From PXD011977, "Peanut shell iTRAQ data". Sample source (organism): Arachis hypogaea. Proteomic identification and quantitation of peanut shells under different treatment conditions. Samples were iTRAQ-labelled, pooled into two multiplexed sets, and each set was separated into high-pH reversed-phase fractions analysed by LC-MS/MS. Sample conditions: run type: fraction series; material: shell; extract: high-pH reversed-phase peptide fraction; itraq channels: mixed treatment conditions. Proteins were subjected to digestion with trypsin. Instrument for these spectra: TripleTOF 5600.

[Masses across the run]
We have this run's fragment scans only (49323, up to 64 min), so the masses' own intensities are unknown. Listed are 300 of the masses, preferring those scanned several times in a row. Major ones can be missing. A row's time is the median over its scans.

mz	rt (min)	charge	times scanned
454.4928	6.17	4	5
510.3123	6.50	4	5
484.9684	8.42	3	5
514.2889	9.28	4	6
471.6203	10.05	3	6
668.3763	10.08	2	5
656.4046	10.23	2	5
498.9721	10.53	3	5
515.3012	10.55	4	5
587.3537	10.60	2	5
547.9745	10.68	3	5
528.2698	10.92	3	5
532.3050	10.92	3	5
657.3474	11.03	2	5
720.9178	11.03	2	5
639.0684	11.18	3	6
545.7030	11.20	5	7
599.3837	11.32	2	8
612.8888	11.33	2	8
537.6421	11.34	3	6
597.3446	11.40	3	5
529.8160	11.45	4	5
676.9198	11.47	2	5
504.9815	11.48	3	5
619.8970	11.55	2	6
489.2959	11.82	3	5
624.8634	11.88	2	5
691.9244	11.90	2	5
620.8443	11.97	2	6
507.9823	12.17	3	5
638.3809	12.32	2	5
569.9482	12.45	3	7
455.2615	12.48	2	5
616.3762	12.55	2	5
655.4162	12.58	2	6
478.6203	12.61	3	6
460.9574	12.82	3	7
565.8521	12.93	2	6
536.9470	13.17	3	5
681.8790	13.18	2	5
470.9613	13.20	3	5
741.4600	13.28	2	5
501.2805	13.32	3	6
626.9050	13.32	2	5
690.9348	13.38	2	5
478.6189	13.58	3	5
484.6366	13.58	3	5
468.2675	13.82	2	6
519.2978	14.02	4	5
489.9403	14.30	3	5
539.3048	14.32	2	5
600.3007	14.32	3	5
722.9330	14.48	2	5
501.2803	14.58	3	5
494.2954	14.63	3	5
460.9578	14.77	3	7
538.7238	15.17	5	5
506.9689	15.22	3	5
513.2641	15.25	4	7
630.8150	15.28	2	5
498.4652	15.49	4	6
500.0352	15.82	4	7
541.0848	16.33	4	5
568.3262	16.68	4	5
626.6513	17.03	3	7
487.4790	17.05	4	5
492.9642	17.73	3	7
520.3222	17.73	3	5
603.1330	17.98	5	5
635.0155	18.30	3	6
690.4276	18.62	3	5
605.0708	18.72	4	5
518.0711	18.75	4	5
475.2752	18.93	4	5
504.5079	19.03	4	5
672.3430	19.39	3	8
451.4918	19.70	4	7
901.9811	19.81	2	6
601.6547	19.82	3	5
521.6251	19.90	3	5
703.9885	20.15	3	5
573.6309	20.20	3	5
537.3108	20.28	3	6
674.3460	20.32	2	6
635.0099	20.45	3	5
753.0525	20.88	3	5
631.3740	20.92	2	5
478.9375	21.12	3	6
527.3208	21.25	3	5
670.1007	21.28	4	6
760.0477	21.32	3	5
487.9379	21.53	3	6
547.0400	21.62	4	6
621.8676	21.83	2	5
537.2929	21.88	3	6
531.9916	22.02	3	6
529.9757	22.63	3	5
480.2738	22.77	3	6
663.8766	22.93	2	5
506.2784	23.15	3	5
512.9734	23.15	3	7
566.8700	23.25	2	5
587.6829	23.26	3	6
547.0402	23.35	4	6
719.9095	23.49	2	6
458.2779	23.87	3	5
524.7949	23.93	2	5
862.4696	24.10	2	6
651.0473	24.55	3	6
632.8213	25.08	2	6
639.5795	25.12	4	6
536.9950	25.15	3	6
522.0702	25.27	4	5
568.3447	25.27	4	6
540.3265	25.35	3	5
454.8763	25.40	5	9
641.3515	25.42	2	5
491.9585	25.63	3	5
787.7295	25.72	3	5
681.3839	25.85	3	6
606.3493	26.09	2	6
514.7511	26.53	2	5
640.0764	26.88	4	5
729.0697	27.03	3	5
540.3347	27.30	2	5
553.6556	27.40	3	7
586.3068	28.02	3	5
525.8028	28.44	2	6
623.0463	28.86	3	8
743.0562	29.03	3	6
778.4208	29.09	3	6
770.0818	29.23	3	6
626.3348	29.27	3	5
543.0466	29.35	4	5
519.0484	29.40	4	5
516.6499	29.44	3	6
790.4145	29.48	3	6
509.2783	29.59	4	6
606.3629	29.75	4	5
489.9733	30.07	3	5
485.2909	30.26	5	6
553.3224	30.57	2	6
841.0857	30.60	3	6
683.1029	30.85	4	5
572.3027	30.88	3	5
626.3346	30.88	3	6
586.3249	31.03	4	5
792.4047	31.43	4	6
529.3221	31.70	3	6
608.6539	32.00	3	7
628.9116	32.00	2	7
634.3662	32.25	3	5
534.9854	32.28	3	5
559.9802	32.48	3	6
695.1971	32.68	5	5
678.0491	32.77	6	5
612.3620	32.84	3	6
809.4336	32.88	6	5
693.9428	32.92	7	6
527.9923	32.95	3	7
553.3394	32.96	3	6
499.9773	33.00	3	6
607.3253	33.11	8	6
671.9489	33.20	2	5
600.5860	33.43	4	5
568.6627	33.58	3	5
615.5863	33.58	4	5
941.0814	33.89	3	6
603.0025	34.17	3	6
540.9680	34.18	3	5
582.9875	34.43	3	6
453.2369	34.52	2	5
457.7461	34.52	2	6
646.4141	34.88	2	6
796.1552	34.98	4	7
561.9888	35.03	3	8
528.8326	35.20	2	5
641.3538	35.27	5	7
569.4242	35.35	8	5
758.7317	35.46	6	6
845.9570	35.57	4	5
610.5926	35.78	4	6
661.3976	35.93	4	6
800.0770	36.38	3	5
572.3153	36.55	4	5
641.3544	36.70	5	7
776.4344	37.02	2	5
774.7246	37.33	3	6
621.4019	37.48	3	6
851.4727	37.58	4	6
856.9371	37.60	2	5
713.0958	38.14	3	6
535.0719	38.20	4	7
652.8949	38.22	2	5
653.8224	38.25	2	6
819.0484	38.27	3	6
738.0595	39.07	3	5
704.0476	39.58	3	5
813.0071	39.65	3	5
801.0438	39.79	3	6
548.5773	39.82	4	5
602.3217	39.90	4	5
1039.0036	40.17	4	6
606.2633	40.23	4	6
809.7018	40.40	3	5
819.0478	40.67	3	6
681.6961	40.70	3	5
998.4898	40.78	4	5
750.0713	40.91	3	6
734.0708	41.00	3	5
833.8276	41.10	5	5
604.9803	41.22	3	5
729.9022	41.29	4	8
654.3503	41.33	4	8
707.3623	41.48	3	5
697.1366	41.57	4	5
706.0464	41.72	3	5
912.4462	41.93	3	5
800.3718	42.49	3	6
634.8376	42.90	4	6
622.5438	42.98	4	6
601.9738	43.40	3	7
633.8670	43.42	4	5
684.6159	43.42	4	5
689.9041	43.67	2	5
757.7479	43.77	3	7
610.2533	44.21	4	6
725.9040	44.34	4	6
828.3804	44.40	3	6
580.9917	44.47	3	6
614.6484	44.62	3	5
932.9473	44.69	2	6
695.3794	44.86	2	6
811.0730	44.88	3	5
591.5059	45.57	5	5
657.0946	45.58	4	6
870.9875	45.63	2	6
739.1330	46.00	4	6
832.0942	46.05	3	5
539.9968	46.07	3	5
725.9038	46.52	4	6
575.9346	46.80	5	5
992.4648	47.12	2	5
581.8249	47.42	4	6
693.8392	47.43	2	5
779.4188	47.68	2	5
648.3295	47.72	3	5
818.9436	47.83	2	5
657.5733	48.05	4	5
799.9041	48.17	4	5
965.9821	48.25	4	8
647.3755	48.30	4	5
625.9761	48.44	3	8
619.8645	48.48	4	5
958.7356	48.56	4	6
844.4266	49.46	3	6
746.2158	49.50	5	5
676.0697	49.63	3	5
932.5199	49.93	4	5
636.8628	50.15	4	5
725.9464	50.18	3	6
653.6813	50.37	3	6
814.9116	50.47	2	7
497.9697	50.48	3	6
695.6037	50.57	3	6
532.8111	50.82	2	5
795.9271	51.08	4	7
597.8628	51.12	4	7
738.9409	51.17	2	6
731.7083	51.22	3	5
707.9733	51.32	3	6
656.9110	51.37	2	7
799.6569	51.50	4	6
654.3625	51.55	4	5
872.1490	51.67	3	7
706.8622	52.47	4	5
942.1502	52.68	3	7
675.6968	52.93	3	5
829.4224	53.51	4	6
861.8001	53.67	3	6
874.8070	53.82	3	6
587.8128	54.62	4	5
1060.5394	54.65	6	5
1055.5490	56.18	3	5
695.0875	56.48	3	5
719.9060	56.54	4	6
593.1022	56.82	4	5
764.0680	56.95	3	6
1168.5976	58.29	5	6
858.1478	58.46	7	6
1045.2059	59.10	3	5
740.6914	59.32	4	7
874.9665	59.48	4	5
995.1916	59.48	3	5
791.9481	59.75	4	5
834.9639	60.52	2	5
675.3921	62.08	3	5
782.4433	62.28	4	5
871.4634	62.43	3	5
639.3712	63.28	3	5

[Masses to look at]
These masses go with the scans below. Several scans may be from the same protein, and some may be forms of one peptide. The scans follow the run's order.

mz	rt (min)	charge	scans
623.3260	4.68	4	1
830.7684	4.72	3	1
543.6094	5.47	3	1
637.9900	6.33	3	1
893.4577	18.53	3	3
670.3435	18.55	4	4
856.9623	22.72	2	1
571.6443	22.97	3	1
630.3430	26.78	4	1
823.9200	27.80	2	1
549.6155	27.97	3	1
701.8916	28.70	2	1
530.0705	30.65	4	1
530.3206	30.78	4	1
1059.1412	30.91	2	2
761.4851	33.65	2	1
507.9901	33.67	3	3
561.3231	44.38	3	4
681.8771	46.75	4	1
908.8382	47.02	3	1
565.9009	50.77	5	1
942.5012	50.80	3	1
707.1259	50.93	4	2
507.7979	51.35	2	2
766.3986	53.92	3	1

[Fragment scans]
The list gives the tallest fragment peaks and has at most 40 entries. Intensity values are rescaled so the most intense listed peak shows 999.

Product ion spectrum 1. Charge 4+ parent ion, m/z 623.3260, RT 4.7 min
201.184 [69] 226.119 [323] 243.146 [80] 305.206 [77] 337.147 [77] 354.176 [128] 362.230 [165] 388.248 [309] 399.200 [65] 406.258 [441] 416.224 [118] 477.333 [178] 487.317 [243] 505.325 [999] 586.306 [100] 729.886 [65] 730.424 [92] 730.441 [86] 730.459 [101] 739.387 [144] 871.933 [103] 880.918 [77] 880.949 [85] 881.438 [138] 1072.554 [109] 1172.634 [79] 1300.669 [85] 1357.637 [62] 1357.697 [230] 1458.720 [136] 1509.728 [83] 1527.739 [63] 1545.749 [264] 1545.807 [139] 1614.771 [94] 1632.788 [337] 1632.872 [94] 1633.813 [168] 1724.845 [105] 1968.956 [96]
ID: [+304.2054]-TVPQQSSTGEVNTTPSRPSGR, probability 99%
Peaks accounted for: 226.12 [internal-PQ], 354.18 [internal-PQQ], 399.20 [y(4)-NH3], 406.26 [b(1)], 416.22 [y(4)], 477.33 [a(2)], 487.32 [b(2)-H2O], 505.33 [b(2)], 586.31 [y(11) 2+], 730.44 [b(4)], 739.39 [y(7)-NH3], 871.93 [y(17)-H2O 2+], 880.92 [y(17) 2+], 1072.55 [y(10)], 1172.63 [b(9)-H2O], 1300.67 [y(12)], 1357.70 [y(13)], 1458.72 [y(14)], 1527.74 [y(15)-H2O], 1545.75 [y(15)], 1614.77 [y(16)-H2O], 1632.79 [y(16)], 1633.81 [b(13)], 1968.96 [y(19)-NH3]

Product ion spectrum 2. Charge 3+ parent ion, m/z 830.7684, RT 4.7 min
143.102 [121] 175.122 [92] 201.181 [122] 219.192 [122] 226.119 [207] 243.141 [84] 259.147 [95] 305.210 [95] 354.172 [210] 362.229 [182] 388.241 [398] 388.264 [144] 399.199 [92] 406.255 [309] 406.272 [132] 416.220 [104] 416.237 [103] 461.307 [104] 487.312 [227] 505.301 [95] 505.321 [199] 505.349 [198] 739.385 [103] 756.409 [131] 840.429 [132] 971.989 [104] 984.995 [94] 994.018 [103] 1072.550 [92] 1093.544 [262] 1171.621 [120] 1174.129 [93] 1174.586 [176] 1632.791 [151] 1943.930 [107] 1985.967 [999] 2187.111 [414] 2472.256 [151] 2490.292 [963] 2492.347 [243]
The same neutral mass as scan 1, at another charge and at about the same time. Shared peaks include scan 1's b(1), b(2), y(4), y(10) and y(16).
ID: [+304.2054]-TVPQQSSTGEVNTTPSRPSGR, probability 90%
Peaks accounted for: 175.12 [y(1)], 305.21 [intact tag], 399.20 [y(4)-NH3], 406.26 [b(1)], 416.22 [y(4)], 487.31 [b(2)-H2O], 505.32 [b(2)], 739.39 [y(7)-NH3], 756.41 [y(7)], 840.43 [y(8)-NH3], 1072.55 [y(10)], 1171.62 [y(11)], 1632.79 [y(16)], 1985.97 [y(19)], 2490.29 [precursor]

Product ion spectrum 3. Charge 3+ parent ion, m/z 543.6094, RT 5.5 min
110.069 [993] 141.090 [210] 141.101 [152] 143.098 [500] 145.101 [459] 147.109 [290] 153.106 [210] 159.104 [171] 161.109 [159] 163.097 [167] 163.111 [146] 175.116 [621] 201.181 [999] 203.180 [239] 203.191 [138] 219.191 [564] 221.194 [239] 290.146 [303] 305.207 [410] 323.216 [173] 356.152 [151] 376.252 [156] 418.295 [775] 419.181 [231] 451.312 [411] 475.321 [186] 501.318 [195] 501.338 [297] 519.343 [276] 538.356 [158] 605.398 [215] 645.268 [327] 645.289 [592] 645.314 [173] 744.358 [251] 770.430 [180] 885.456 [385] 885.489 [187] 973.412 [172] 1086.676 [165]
ID: [+304.2054]-LTHNDVPEEDR, probability 99%
Peaks accounted for: 110.07 [imm(H)], 175.12 [y(1)], 290.15 [y(2)], 418.30 [b(1)], 419.18 [y(3)], 501.34 [b(2)-H2O], 519.34 [b(2)], 645.29 [y(5)], 744.36 [y(6)], 885.49 [b(5)], 973.41 [y(8)]

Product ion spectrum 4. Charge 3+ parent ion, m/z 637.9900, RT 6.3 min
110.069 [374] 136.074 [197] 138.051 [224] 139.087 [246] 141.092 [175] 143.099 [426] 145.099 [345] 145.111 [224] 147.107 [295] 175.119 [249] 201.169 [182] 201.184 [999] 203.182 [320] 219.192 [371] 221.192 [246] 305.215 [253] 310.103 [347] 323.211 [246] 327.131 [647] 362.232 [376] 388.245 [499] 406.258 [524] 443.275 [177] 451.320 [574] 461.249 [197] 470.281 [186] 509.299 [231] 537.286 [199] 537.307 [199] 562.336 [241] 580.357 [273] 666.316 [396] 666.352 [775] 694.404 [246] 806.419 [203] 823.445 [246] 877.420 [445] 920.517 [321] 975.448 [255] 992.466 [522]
ID: [+304.2054]-TMEPNDPENEK[+304.2054], probability 99%
Peaks accounted for: 305.22 [intact tag], 327.13 [internal-PND], 406.26 [b(1)], 451.32 [y(1)], 509.30 [a(2)], 537.31 [b(2)], 580.36 [y(2)], 666.35 [b(3)], 694.40 [y(3)], 806.42 [y(4)-NH3], 823.45 [y(4)], 920.52 [y(5)], 975.45 [b(6)-NH3], 992.47 [b(6)]

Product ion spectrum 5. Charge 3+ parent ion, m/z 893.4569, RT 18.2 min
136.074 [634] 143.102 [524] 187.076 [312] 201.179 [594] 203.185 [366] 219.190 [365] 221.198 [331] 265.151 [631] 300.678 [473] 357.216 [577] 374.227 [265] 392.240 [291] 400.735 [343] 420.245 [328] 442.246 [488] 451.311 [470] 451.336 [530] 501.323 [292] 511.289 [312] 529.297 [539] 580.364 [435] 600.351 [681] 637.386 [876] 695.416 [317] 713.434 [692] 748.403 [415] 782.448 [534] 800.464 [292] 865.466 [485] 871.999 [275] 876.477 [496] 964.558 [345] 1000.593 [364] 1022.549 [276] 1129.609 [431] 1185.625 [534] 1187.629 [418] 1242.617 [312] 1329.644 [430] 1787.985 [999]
ID: [+304.2054]-SHALSTVEGYSGYGAEQGEK[+304.2054], probability 99%
Peaks accounted for: 136.07 [imm(Y)], 265.15 [b(2) 2+], 300.68 [b(3) 2+], 357.22 [b(4) 2+], 392.24 [b(1)], 400.74 [b(5) 2+], 442.25 [b(6)-H2O 2+], 451.31 [y(1)], 511.29 [b(2)-H2O], 529.30 [b(2)], 580.36 [y(2)], 600.35 [b(3)], 637.39 [y(3)], 695.42 [b(4)-H2O], 713.43 [b(4)], 748.40 [y(4)-NH3], 782.45 [b(5)-H2O], 800.46 [b(5)], 876.48 [y(5)-H2O], 1022.55 [y(7)], 1129.61 [b(8)], 1185.63 [y(8)], 1242.62 [y(9)], 1329.64 [y(10)]

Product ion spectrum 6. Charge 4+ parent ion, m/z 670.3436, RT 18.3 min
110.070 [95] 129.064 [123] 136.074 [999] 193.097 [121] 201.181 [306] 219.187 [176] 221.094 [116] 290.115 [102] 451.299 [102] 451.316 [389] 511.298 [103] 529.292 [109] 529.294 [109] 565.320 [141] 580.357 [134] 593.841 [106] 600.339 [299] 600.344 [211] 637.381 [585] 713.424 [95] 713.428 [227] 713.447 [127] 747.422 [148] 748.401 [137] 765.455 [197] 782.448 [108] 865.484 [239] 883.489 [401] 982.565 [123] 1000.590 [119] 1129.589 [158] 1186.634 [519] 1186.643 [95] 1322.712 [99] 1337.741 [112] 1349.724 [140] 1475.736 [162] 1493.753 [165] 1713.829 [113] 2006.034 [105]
Same neutral mass as scan 5, at another charge and at about the same time. Recurring here: that scan's b(2), b(3), b(4), y(1), y(2) and y(3).
ID: [+304.2054]-SHALSTVEGYSGYGAEQGEK[+304.2054], probability 99%
Peaks accounted for: 110.07 [imm(H)], 129.06 [internal-GA], 136.07 [imm(Y)], 193.10 [internal-GY-CO], 221.09 [internal-GY], 451.32 [y(1)], 511.30 [b(2)-H2O], 529.29 [b(2)], 565.32 [b(8) 2+], 580.36 [y(2)], 600.34 [b(3)], 637.38 [y(3)], 713.42 [b(4)], 747.42 [y(4)-H2O], 748.40 [y(4)-NH3], 765.46 [y(4)], 782.45 [b(5)-H2O], 883.49 [b(6)-H2O], 982.57 [b(7)-H2O], 1000.59 [b(7)], 1186.63 [b(9)], 1349.72 [b(10)], 1475.74 [b(12)-H2O], 1493.75 [b(12)], 1713.83 [b(14)]

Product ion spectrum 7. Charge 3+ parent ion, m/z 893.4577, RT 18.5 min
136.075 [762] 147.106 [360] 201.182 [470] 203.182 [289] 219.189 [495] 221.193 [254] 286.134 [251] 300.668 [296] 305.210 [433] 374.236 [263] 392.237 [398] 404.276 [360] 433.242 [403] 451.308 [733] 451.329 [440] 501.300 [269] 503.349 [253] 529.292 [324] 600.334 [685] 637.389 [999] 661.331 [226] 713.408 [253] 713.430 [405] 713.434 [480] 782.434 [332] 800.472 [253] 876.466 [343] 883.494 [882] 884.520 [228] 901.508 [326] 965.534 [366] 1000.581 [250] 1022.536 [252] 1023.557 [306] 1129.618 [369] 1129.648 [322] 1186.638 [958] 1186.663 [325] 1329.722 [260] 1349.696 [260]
Same precursor as scan 5 and at about the same time. Recurring here: that scan's b(1), b(4), b(5), b(8), y(3) and y(7).
ID: [+304.2054]-SHALSTVEGYSGYGAEQGEK[+304.2054], probability 99%
Peaks accounted for: 136.08 [imm(Y)], 300.67 [b(3) 2+], 392.24 [b(1)], 501.30 [a(2)], 600.33 [b(3)], 637.39 [y(3)], 713.43 [b(4)], 782.43 [b(5)-H2O], 800.47 [b(5)], 876.47 [y(5)-H2O], 883.49 [b(6)-H2O], 901.51 [b(6)], 965.53 [y(6)], 1000.58 [b(7)], 1022.54 [y(7)], 1129.62 [b(8)], 1186.64 [b(9)], 1349.70 [b(10)]

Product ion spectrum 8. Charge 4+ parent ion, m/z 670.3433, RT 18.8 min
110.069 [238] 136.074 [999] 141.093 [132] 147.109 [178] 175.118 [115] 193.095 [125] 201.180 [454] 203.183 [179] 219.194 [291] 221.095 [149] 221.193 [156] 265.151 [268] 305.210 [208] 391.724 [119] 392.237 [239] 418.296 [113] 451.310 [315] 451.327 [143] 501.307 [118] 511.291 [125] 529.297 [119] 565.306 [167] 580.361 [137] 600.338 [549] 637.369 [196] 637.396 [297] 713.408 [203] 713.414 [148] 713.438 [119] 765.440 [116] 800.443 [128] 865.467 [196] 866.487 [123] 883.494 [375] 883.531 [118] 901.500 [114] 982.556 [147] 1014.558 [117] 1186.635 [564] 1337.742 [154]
Same precursor as scan 6 and at about the same time. Shared peaks include scan 6's b(3), b(4), b(8) 2+, b(9), y(1), y(2), y(3) and y(4).
ID: [+304.2054]-SHALSTVEGYSGYGAEQGEK[+304.2054], probability 99%
Peaks accounted for: 110.07 [imm(H)], 136.07 [imm(Y)], 265.15 [b(2) 2+], 305.21 [intact tag], 391.72 [b(5)-H2O 2+], 392.24 [b(1)], 451.31 [y(1)], 501.31 [a(2)], 511.29 [b(2)-H2O], 529.30 [b(2)], 565.31 [b(8) 2+], 580.36 [y(2)], 600.34 [b(3)], 637.37 [y(3)], 713.41 [b(4)], 765.44 [y(4)], 800.44 [b(5)], 883.49 [b(6)-H2O], 901.50 [b(6)], 982.56 [b(7)-H2O], 1186.64 [b(9)]

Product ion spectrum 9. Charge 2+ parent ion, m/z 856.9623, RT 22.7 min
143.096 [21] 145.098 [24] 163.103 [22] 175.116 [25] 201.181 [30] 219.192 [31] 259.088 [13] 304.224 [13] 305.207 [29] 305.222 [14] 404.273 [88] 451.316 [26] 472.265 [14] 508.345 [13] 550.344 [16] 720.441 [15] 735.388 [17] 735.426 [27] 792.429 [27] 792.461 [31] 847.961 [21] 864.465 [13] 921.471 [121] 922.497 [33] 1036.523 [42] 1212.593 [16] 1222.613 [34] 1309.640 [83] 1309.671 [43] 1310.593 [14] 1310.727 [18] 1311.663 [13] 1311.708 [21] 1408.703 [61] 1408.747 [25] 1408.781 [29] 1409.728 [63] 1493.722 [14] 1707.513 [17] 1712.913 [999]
ID: [+304.2054]-VSSVDGEAYVNIR, probability 99%
Peaks accounted for: 175.12 [y(1)], 404.27 [b(1)], 550.34 [a(3)], 735.43 [y(6)], 792.43 [b(5)], 847.96 [precursor-H2O 2+], 864.47 [y(7)], 921.47 [y(8)], 1036.52 [y(9)], 1212.59 [b(9)], 1222.61 [y(11)], 1309.64 [y(12)], 1311.66 [b(10)], 1408.70 [b(11)-NH3]

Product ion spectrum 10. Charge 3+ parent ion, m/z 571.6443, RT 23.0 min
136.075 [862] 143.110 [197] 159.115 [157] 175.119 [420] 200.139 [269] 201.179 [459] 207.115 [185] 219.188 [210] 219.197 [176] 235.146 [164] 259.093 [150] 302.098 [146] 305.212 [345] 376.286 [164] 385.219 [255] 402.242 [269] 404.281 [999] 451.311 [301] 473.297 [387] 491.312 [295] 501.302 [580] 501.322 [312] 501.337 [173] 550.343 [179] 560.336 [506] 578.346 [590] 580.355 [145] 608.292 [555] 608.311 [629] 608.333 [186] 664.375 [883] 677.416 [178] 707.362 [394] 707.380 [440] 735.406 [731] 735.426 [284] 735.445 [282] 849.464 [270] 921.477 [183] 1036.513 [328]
Same neutral mass as scan 9, at another charge and at about the same time. The peaks in common include that scan's b(1), y(1), y(8) and y(9).
ID: [+304.2054]-VSSVDGEAYVNIR, probability 99%
Peaks accounted for: 136.08 [imm(Y)], 175.12 [y(1)], 302.10 [internal-DGE], 305.21 [intact tag], 376.29 [a(1)], 385.22 [y(3)-NH3], 402.24 [y(3)], 404.28 [b(1)], 473.30 [b(2)-H2O], 491.31 [b(2)], 501.32 [y(4)], 550.34 [a(3)], 560.34 [b(3)-H2O], 578.35 [b(3)], 664.38 [y(5)], 677.42 [b(4)], 735.41 [y(6)], 849.46 [b(6)], 921.48 [y(8)], 1036.51 [y(9)]

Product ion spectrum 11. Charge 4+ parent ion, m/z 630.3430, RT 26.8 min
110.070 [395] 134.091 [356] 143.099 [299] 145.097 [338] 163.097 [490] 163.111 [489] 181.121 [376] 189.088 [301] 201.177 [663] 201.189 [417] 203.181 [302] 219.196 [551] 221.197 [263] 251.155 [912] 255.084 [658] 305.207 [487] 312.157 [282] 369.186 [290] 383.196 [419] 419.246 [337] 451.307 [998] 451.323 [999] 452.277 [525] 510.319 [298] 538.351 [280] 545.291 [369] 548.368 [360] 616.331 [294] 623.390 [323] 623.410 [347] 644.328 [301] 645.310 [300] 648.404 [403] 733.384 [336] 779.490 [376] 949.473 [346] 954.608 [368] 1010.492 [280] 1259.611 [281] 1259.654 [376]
ID: no reliable match

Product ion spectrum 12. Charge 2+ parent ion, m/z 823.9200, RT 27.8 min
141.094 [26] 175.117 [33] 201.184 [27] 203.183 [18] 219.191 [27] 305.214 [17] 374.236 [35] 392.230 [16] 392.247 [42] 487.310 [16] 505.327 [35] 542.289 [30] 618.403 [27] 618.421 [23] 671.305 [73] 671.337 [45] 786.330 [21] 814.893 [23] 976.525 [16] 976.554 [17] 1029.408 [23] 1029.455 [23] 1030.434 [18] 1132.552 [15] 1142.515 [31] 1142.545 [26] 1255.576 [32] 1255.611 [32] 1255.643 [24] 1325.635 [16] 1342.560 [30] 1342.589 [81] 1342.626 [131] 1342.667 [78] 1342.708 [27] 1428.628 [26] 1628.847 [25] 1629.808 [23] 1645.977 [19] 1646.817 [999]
ID: [+304.2054]-SLLNEDEYGFR, probability 99%
Peaks accounted for: 175.12 [y(1)], 305.21 [intact tag], 392.25 [b(1)], 487.31 [b(2)-H2O], 505.33 [b(2)], 618.42 [b(3)], 671.31 [y(5)], 786.33 [y(6)], 976.53 [b(6)], 1029.41 [y(8)], 1142.52 [y(9)], 1255.61 [y(10)], 1325.64 [b(9)], 1646.82 [precursor]

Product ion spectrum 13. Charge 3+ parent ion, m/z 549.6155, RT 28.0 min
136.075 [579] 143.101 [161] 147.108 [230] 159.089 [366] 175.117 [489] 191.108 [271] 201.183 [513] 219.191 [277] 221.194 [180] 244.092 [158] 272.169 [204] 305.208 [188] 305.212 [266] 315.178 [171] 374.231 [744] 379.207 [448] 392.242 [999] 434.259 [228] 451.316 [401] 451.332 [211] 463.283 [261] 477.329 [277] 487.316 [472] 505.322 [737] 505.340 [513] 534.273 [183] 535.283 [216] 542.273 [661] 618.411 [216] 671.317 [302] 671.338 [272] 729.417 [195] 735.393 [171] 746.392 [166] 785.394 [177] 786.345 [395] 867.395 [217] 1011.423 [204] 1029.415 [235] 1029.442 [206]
The same neutral mass as scan 12, at another charge and at about the same time. Shared peaks include that scan's b(1), b(2), b(3), y(1), y(5), y(6) and y(8).
ID: [+304.2054]-SLLNEDEYGFR, probability 99%
Peaks accounted for: 136.08 [imm(Y)], 175.12 [y(1)], 244.09 [internal-NE], 305.21 [intact tag], 379.21 [y(3)], 392.24 [b(1)], 477.33 [a(2)], 487.32 [b(2)-H2O], 505.32 [b(2)], 542.27 [y(4)], 618.41 [b(3)], 671.32 [y(5)], 786.35 [y(6)], 1011.42 [y(8)-H2O], 1029.42 [y(8)]

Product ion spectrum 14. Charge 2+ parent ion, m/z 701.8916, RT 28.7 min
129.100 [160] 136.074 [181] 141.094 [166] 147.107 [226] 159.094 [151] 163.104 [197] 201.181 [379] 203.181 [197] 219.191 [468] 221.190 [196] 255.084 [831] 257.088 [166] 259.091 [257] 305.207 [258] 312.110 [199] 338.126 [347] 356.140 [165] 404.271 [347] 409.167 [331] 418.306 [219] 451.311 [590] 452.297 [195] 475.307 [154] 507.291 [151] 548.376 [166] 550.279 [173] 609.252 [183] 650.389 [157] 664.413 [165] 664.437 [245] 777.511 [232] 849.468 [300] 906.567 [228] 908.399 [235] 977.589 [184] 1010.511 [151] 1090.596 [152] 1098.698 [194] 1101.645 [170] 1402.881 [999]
ID: none found

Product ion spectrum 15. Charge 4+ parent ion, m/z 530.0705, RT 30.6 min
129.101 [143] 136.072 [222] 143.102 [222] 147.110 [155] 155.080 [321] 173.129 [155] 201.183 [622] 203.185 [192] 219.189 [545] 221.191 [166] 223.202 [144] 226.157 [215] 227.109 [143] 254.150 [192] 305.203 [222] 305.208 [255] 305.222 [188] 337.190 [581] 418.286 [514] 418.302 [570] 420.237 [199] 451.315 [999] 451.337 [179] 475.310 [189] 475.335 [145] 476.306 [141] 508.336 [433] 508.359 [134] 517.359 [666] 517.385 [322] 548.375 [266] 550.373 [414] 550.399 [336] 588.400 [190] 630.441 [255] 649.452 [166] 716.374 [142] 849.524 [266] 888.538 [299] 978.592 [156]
ID: [+304.2054]-LVLEEPEPGVTVVK[+304.2054], probability 90%
Peaks accounted for: 226.16 [y(1) 2+], 254.15 [internal-PGV], 305.21 [intact tag], 418.30 [b(1)], 451.32 [y(1)], 517.36 [b(2)], 550.37 [y(2)], 630.44 [b(3)], 649.45 [y(3)], 888.54 [b(5)]

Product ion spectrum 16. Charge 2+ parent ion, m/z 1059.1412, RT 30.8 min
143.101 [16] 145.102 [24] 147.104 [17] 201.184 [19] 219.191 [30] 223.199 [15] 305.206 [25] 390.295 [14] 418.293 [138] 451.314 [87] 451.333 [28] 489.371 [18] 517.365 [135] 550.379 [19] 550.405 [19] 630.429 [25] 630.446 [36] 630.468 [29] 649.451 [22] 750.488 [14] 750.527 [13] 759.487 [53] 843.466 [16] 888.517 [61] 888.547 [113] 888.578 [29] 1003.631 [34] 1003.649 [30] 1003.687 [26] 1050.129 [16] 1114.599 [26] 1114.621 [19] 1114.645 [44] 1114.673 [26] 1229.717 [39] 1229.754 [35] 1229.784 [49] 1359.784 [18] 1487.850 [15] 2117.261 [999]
Same neutral mass as scan 15, in a different charge state and at about the same time. The peaks in common include that scan's b(1), b(2), b(3), b(5), y(1), y(2) and y(3).
ID: [+304.2054]-LVLEEPEPGVTVVK[+304.2054], probability 99%
Peaks accounted for: 390.30 [a(1)], 418.29 [b(1)], 451.31 [y(1)], 489.37 [a(2)], 517.37 [b(2)], 550.38 [y(2)], 630.45 [b(3)], 649.45 [y(3)], 750.49 [y(4)], 759.49 [b(4)], 888.55 [b(5)], 888.58 [y(6)-H2O], 1003.65 [y(7)], 1050.13 [precursor-H2O 2+], 1114.62 [b(7)], 1114.67 [y(8)-H2O], 1229.75 [y(9)], 1487.85 [y(11)], 2117.26 [precursor]

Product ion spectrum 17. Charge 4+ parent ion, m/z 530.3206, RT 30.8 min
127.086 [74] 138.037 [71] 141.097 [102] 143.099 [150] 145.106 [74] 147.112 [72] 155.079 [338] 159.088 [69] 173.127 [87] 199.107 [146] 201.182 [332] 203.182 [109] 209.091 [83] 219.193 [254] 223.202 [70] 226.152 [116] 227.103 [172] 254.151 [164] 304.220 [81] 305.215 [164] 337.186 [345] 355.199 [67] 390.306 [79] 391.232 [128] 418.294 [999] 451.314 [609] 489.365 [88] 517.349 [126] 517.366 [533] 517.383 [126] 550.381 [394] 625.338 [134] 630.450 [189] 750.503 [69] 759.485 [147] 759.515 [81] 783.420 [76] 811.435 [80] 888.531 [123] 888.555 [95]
ID: [+304.2054]-LVLEEPEPGVTVVK[+304.2054] with an M+1 precursor, probability 99%
Peaks accounted for: 127.09 [internal-PG-CO], 155.08 [internal-PG], 199.11 [internal-EP-CO], 209.09 [internal-EP-H2O], 227.10 [internal-EP], 390.31 [a(1)], 418.29 [b(1)], 451.31 [y(1)], 489.37 [a(2)], 517.37 [b(2)], 550.38 [y(2)], 630.45 [b(3)], 750.50 [y(4)], 759.49 [b(4)], 888.53 [b(5)]

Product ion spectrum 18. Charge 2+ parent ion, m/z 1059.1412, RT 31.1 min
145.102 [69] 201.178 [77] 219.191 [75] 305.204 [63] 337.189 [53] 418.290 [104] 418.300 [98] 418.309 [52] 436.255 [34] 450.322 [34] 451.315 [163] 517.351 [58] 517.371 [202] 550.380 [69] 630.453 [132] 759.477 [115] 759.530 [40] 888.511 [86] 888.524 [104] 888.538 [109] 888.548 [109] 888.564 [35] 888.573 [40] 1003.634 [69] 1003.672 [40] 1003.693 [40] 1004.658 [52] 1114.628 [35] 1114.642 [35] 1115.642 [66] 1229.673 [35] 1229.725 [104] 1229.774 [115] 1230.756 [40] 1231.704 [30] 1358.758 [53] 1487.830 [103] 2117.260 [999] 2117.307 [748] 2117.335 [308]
The same precursor as scan 16 and at about the same time. The peaks in common include scan 16's b(3), b(4), b(5), b(7), y(1), y(2), y(7) and y(11).
ID: [+304.2054]-LVLEEPEPGVTVVK[+304.2054], probability 99%
Peaks accounted for: 418.30 [b(1)], 451.32 [y(1)], 517.37 [b(2)], 550.38 [y(2)], 630.45 [b(3)], 759.48 [b(4)], 888.54 [b(5)], 888.57 [y(6)-H2O], 1003.63 [y(7)], 1114.63 [b(7)], 1115.64 [y(8)-NH3], 1229.73 [y(9)], 1358.76 [y(10)], 1487.83 [y(11)], 2117.26 [precursor]

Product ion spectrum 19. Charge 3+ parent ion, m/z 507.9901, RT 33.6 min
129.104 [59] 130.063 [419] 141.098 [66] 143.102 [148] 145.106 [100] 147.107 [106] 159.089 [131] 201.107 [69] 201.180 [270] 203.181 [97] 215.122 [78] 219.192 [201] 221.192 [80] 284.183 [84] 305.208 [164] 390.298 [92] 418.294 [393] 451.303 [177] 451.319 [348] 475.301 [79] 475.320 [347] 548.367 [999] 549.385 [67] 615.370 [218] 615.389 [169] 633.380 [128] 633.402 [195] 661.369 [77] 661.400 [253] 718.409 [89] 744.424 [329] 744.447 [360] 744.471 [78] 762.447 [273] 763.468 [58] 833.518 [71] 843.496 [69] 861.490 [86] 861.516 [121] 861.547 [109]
ID: [+304.2054]-LGWTVIPK[+304.2054], probability 99%
Peaks accounted for: 390.30 [a(1)], 418.29 [b(1)], 451.32 [y(1)], 475.32 [b(2)], 548.37 [y(2)], 633.40 [a(3)], 661.40 [b(3)], 762.45 [b(4)], 833.52 [a(5)], 861.52 [b(5)]

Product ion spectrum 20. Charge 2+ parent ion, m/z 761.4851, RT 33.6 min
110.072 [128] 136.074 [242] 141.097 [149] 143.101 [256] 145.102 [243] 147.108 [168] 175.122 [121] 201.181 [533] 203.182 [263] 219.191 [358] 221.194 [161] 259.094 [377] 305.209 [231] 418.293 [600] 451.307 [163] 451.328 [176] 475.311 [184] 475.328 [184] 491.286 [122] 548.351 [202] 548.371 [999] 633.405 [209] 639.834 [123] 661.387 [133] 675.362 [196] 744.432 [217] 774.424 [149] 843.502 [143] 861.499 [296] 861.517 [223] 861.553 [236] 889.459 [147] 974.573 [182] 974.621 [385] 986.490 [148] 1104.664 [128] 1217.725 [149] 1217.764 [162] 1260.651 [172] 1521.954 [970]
The same neutral mass as scan 19, in a different charge state and at about the same time. Shared peaks include scan 19's b(1), b(2), b(3), b(5) and y(2).
ID: [+304.2054]-LGWTVIPK[+304.2054], probability 95%
Peaks accounted for: 305.21 [intact tag], 418.29 [b(1)], 451.31 [y(1)], 475.31 [b(2)], 548.37 [y(2)], 633.41 [a(3)], 661.39 [b(3)], 744.43 [b(4)-H2O], 843.50 [b(5)-H2O], 861.52 [b(5)], 861.55 [y(5)], 974.57 [b(6)], 1104.66 [y(7)], 1521.95 [precursor]

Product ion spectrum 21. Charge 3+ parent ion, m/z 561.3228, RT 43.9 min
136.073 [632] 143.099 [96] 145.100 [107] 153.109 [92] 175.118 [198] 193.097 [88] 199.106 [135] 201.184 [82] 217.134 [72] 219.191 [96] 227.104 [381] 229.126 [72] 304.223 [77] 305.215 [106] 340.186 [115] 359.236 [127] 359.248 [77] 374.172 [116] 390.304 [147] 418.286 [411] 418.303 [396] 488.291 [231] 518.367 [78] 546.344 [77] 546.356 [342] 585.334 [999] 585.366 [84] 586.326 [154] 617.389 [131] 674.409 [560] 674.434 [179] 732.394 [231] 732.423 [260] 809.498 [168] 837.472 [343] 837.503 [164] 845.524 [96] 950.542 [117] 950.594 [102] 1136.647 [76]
ID: [+304.2054]-LQAGYLFPEIAR, probability 99%
Peaks accounted for: 136.07 [imm(Y)], 175.12 [y(1)], 229.13 [y(2)-NH3], 340.19 [internal-PEI], 359.24 [y(3)], 374.17 [internal-FPE], 390.30 [a(1)], 418.30 [b(1)], 488.29 [y(4)], 518.37 [a(2)], 546.36 [b(2)], 585.33 [y(5)], 617.39 [b(3)], 674.41 [b(4)], 732.39 [y(6)], 837.47 [b(5)]

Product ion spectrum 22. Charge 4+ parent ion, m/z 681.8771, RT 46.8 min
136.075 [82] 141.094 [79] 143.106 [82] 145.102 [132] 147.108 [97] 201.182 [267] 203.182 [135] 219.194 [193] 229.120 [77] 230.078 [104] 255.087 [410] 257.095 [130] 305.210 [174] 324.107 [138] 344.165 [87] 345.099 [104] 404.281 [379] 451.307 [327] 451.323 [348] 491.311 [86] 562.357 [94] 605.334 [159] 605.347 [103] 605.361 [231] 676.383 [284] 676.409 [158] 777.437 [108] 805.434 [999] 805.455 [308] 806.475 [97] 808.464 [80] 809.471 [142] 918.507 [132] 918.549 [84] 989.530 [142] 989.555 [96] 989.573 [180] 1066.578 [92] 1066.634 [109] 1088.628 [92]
ID: [+304.2054]-VSNAEIAVLDNDLGSIETQK[+304.2054], probability 99%
Peaks accounted for: 229.12 [internal-LD], 230.08 [internal-DN], 305.21 [intact tag], 404.28 [b(1)], 451.32 [y(1)], 491.31 [b(2)], 562.36 [y(2)-NH3], 605.36 [b(3)], 676.38 [b(4)], 777.44 [a(5)], 805.43 [b(5)], 809.47 [y(4)], 918.51 [b(6)], 989.56 [b(7)], 1088.63 [b(8)]

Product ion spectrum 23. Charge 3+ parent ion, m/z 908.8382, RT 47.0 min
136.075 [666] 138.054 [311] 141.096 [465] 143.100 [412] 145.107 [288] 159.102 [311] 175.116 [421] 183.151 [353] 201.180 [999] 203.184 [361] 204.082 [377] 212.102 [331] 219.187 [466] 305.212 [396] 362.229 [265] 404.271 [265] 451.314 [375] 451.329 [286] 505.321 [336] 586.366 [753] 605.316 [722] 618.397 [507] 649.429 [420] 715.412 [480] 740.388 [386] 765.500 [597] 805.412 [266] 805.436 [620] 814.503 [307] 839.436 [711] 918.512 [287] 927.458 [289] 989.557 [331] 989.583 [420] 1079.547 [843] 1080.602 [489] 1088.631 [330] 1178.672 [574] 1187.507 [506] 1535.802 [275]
The same neutral mass as scan 22, at another charge and at about the same time. The peaks in common include that scan's b(5), b(6), b(7), b(8) and y(1).
ID: [+304.2054]-VSNAEIAVLDNDLGSIETQK[+304.2054], probability 90%
Peaks accounted for: 305.21 [intact tag], 451.31 [y(1)], 805.44 [b(5)], 918.51 [b(6)], 989.56 [b(7)], 1088.63 [b(8)]

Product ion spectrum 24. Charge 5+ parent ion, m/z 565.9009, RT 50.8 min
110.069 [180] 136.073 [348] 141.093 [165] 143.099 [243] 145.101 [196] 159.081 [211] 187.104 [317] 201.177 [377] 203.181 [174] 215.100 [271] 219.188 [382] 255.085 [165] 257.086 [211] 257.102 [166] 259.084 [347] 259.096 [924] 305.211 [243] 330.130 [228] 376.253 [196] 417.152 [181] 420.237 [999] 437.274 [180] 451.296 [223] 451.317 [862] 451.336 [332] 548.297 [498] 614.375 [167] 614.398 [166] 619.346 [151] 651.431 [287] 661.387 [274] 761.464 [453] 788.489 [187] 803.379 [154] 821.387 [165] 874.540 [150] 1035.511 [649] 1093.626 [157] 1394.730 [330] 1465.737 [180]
ID: [+304.2054]-DQASDVDVLLADADGTFHSIK[+304.2054], probability 99%
Peaks accounted for: 110.07 [imm(H)], 305.21 [intact tag], 330.13 [internal-DVD], 420.24 [b(1)], 451.32 [y(1)], 548.30 [b(2)], 651.43 [y(3)], 788.49 [y(4)], 803.38 [b(5)-H2O], 821.39 [b(5)], 1093.63 [y(7)], 1394.73 [y(10)], 1465.74 [y(11)]

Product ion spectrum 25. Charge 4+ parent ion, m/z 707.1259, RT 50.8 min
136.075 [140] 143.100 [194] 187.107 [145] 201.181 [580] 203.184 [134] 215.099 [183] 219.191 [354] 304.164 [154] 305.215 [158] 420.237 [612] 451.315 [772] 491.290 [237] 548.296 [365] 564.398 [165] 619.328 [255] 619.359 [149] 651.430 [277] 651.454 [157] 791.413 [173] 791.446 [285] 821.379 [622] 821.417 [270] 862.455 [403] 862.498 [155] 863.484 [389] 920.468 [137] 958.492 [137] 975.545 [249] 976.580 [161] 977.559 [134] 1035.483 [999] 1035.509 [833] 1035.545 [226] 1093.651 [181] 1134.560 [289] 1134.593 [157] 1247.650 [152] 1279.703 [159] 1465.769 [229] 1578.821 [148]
Same neutral mass as scan 24, in a different charge state and at about the same time. The peaks in common include that scan's b(1), b(2), b(5), y(1), y(3) and y(11).
ID: [+304.2054]-DQASDVDVLLADADGTFHSIK[+304.2054], probability 99%
Peaks accounted for: 420.24 [b(1)], 451.32 [y(1)], 548.30 [b(2)], 564.40 [y(2)], 619.33 [b(3)], 651.43 [y(3)], 821.38 [b(5)], 920.47 [b(6)], 1035.48 [b(7)], 1093.65 [y(7)], 1134.56 [b(8)], 1247.65 [b(9)], 1279.70 [y(9)], 1465.77 [y(11)], 1578.82 [y(12)]

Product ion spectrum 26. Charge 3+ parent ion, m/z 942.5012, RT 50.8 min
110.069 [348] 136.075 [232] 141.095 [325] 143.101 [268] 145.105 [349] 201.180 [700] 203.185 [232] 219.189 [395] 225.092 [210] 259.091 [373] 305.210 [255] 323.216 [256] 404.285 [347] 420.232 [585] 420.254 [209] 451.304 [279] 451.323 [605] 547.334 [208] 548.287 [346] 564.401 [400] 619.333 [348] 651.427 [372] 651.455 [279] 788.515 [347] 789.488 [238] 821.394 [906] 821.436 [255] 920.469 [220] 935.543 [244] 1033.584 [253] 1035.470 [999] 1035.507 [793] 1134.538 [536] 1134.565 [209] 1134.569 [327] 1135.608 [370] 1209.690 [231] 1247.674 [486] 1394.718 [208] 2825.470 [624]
The same neutral mass as scan 25, in a different charge state and at about the same time. Recurring here: that scan's b(1), b(3), b(5), b(6), b(8), y(1), y(2) and y(3).
ID: [+304.2054]-DQASDVDVLLADADGTFHSIK[+304.2054], probability 99%
Peaks accounted for: 110.07 [imm(H)], 305.21 [intact tag], 420.23 [b(1)], 451.32 [y(1)], 564.40 [y(2)], 619.33 [b(3)], 651.43 [y(3)], 821.39 [b(5)], 920.47 [b(6)], 935.54 [y(5)], 1035.51 [b(7)], 1134.57 [b(8)], 1394.72 [y(10)], 2825.47 [precursor]

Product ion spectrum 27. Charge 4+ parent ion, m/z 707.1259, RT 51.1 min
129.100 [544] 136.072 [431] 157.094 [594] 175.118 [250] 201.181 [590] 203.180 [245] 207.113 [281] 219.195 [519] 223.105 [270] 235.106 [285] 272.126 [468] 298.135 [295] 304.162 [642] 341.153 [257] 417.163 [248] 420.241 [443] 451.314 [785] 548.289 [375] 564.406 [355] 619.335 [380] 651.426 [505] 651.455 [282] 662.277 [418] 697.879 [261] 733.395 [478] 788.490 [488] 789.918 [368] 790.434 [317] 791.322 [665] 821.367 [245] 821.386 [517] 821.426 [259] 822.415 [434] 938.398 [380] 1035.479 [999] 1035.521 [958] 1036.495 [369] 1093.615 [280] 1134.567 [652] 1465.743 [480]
The same precursor as scan 25 and at about the same time. Recurring here: scan 25's b(3), b(5), b(7), b(8), y(1), y(2), y(3) and y(11).
ID: [+304.2054]-DQASDVDVLLADADGTFHSIK[+304.2054], probability 99%
Peaks accounted for: 420.24 [b(1)], 451.31 [y(1)], 548.29 [b(2)], 564.41 [y(2)], 619.34 [b(3)], 651.43 [y(3)], 733.40 [y(11) 2+], 788.49 [y(4)], 789.92 [y(12) 2+], 821.39 [b(5)], 1035.48 [b(7)], 1093.62 [y(7)], 1134.57 [b(8)], 1465.74 [y(11)]

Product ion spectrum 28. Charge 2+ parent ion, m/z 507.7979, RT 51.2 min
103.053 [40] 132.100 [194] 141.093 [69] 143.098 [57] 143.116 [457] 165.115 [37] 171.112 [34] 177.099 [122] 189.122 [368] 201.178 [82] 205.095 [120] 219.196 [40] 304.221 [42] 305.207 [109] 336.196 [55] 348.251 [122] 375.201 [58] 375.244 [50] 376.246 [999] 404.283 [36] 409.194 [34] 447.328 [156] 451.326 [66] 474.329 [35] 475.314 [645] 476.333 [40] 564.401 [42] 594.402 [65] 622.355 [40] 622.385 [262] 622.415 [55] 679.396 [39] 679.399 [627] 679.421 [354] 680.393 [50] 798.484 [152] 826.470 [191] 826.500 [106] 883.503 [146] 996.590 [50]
ID: [+304.2054]-AVFGFGI, probability 99%
Peaks accounted for: 132.10 [y(1)], 171.11 [y(2)-H2O], 177.10 [internal-FG-CO], 189.12 [y(2)], 205.10 [internal-FG], 336.20 [y(3)], 348.25 [a(1)], 375.20 [y(4)-H2O], 376.25 [b(1)], 447.33 [a(2)], 475.31 [b(2)], 594.40 [a(3)], 622.39 [b(3)], 679.40 [b(4)], 826.47 [b(5)], 883.50 [b(6)]

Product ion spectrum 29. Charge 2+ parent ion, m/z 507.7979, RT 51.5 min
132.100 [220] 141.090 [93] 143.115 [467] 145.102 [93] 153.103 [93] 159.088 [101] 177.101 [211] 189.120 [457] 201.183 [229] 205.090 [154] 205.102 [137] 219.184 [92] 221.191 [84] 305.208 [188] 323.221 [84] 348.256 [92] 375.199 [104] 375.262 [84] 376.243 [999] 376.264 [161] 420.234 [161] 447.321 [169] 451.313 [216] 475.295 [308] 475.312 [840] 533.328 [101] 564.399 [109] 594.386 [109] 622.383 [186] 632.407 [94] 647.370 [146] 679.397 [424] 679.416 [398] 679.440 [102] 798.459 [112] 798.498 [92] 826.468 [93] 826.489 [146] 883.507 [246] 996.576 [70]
Same precursor as scan 28 and at about the same time. Shared peaks include scan 28's b(1), b(2), b(3), b(5), b(6), y(1) and y(2).
ID: [+304.2054]-AVFGFGI, probability 99%
Peaks accounted for: 132.10 [y(1)], 189.12 [y(2)], 305.21 [intact tag], 348.26 [a(1)], 375.20 [y(4)-H2O], 376.24 [b(1)], 447.32 [a(2)], 475.31 [b(2)], 594.39 [a(3)], 622.38 [b(3)], 679.42 [b(4)], 826.47 [b(5)], 883.51 [b(6)]

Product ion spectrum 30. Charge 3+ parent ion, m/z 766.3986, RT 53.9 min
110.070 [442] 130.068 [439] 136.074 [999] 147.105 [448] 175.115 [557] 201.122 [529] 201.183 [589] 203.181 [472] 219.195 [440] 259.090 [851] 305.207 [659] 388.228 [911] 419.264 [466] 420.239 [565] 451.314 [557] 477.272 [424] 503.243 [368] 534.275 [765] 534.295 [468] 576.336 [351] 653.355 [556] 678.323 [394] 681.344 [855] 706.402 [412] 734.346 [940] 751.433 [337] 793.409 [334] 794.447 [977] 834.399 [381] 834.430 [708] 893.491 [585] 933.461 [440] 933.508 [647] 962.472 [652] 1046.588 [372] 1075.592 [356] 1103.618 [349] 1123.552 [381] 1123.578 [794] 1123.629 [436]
ID: [+304.2054]-NDFLVDDVLDLGSSN[+0.9840]GGVR, probability 60%
Peaks accounted for: 175.12 [y(1)], 388.23 [y(4)], 534.28 [b(2)], 653.36 [a(3)], 681.34 [b(3)], 734.35 [y(8)], 794.45 [b(4)], 893.49 [b(5)], 962.47 [y(10)], 1123.55 [b(7)]

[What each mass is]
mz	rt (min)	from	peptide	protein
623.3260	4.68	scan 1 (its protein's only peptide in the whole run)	[+304.2054]-TVPQQSSTGEVNTTPSRPSGR	Exosome complex exonuclease RRP44 homolog A (A0A444WWE1) (rests on one peptide)
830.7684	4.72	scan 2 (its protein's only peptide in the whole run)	[+304.2054]-TVPQQSSTGEVNTTPSRPSGR	Exosome complex exonuclease RRP44 homolog A (A0A444WWE1) (rests on one peptide)
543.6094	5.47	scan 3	[+304.2054]-LTHNDVPEEDR	Activator of Hsp90 ATPase AHSA1-like N-terminal domain-containing protein (A0A444YH54)
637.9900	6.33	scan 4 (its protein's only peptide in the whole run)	[+304.2054]-TMEPNDPENEK[+304.2054]	Synaptotagmin-2 (A0A445CJT8) (rests on one peptide)
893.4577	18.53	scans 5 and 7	[+304.2054]-SHALSTVEGYSGYGAEQGEK[+304.2054]	Aminotransferase class I/classII large domain-containing protein (A0A445E7W0)
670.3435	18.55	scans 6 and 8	[+304.2054]-SHALSTVEGYSGYGAEQGEK[+304.2054]	Aminotransferase class I/classII large domain-containing protein (A0A445E7W0)
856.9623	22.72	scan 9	[+304.2054]-VSSVDGEAYVNIR	Activator of Hsp90 ATPase AHSA1-like N-terminal domain-containing protein (A0A444YH54)
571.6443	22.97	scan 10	[+304.2054]-VSSVDGEAYVNIR	Activator of Hsp90 ATPase AHSA1-like N-terminal domain-containing protein (A0A444YH54)
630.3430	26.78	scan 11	no label	-
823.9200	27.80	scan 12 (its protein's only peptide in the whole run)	[+304.2054]-SLLNEDEYGFR	Low-density receptor-like protein (A0A445D7H1) (rests on one peptide)
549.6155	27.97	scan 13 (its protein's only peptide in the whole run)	[+304.2054]-SLLNEDEYGFR	Low-density receptor-like protein (A0A445D7H1) (rests on one peptide)
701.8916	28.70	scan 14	no label	-
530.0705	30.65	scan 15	[+304.2054]-LVLEEPEPGVTVVK[+304.2054]	Activator of Hsp90 ATPase AHSA1-like N-terminal domain-containing protein (A0A444YH54)
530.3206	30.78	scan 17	[+304.2054]-LVLEEPEPGVTVVK[+304.2054] with an M+1 precursor	Activator of Hsp90 ATPase AHSA1-like N-terminal domain-containing protein (A0A444YH54)
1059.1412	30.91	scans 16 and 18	[+304.2054]-LVLEEPEPGVTVVK[+304.2054]	Activator of Hsp90 ATPase AHSA1-like N-terminal domain-containing protein (A0A444YH54)
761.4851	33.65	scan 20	[+304.2054]-LGWTVIPK[+304.2054]	Aminotransferase class I/classII large domain-containing protein (A0A445E7W0)
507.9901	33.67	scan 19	[+304.2054]-LGWTVIPK[+304.2054]	Aminotransferase class I/classII large domain-containing protein (A0A445E7W0)
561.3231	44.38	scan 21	[+304.2054]-LQAGYLFPEIAR	Aminotransferase class I/classII large domain-containing protein (A0A445E7W0)
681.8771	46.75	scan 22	[+304.2054]-VSNAEIAVLDNDLGSIETQK[+304.2054]	Dolichyl-diphosphooligosaccharide--protein glycosyltransferase subunit 2 (A0A445CPR3)
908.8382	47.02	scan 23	[+304.2054]-VSNAEIAVLDNDLGSIETQK[+304.2054]	Dolichyl-diphosphooligosaccharide--protein glycosyltransferase subunit 2 (A0A445CPR3)
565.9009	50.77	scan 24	[+304.2054]-DQASDVDVLLADADGTFHSIK[+304.2054]	Dolichyl-diphosphooligosaccharide--protein glycosyltransferase subunit 2 (A0A445CPR3)
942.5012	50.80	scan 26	[+304.2054]-DQASDVDVLLADADGTFHSIK[+304.2054]	Dolichyl-diphosphooligosaccharide--protein glycosyltransferase subunit 2 (A0A445CPR3)
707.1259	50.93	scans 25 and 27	[+304.2054]-DQASDVDVLLADADGTFHSIK[+304.2054]	Dolichyl-diphosphooligosaccharide--protein glycosyltransferase subunit 2 (A0A445CPR3)
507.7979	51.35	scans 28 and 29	[+304.2054]-AVFGFGI	Activator of Hsp90 ATPase AHSA1-like N-terminal domain-containing protein (A0A444YH54)
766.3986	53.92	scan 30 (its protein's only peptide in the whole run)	[+304.2054]-NDFLVDDVLDLGSSN[+0.9840]GGVR (uncertain)	Methyltransferase type 11 domain-containing protein (A0A445CJZ2), if the peptide is right (rests on one peptide)

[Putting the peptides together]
- Scans 3, 9, 10, 15, 16, 17, 18, 28 and 29: 4 peptides of Activator of Hsp90 ATPase AHSA1-like N-terminal domain-containing protein (Ahy_B06g080137, A0A444YH54). These scans cover residues 63-75, 305-329 and 353-359 of its 359 residues.
- Scans 5, 6, 7, 8, 19, 20 and 21: 3 peptides of Aminotransferase class I/classII large domain-containing protein (Ahy_A02g005786, A0A445E7W0). These scans cover residues 257-268, 306-325 and 503-510 of its 656 residues.
- Scans 22, 23, 24, 25, 26 and 27: 2 peptides of Dolichyl-diphosphooligosaccharide--protein glycosyltransferase subunit 2 (Ahy_A06g027778, A0A445CPR3). These scans cover residues 149-169 and 443-462 of its 710 residues.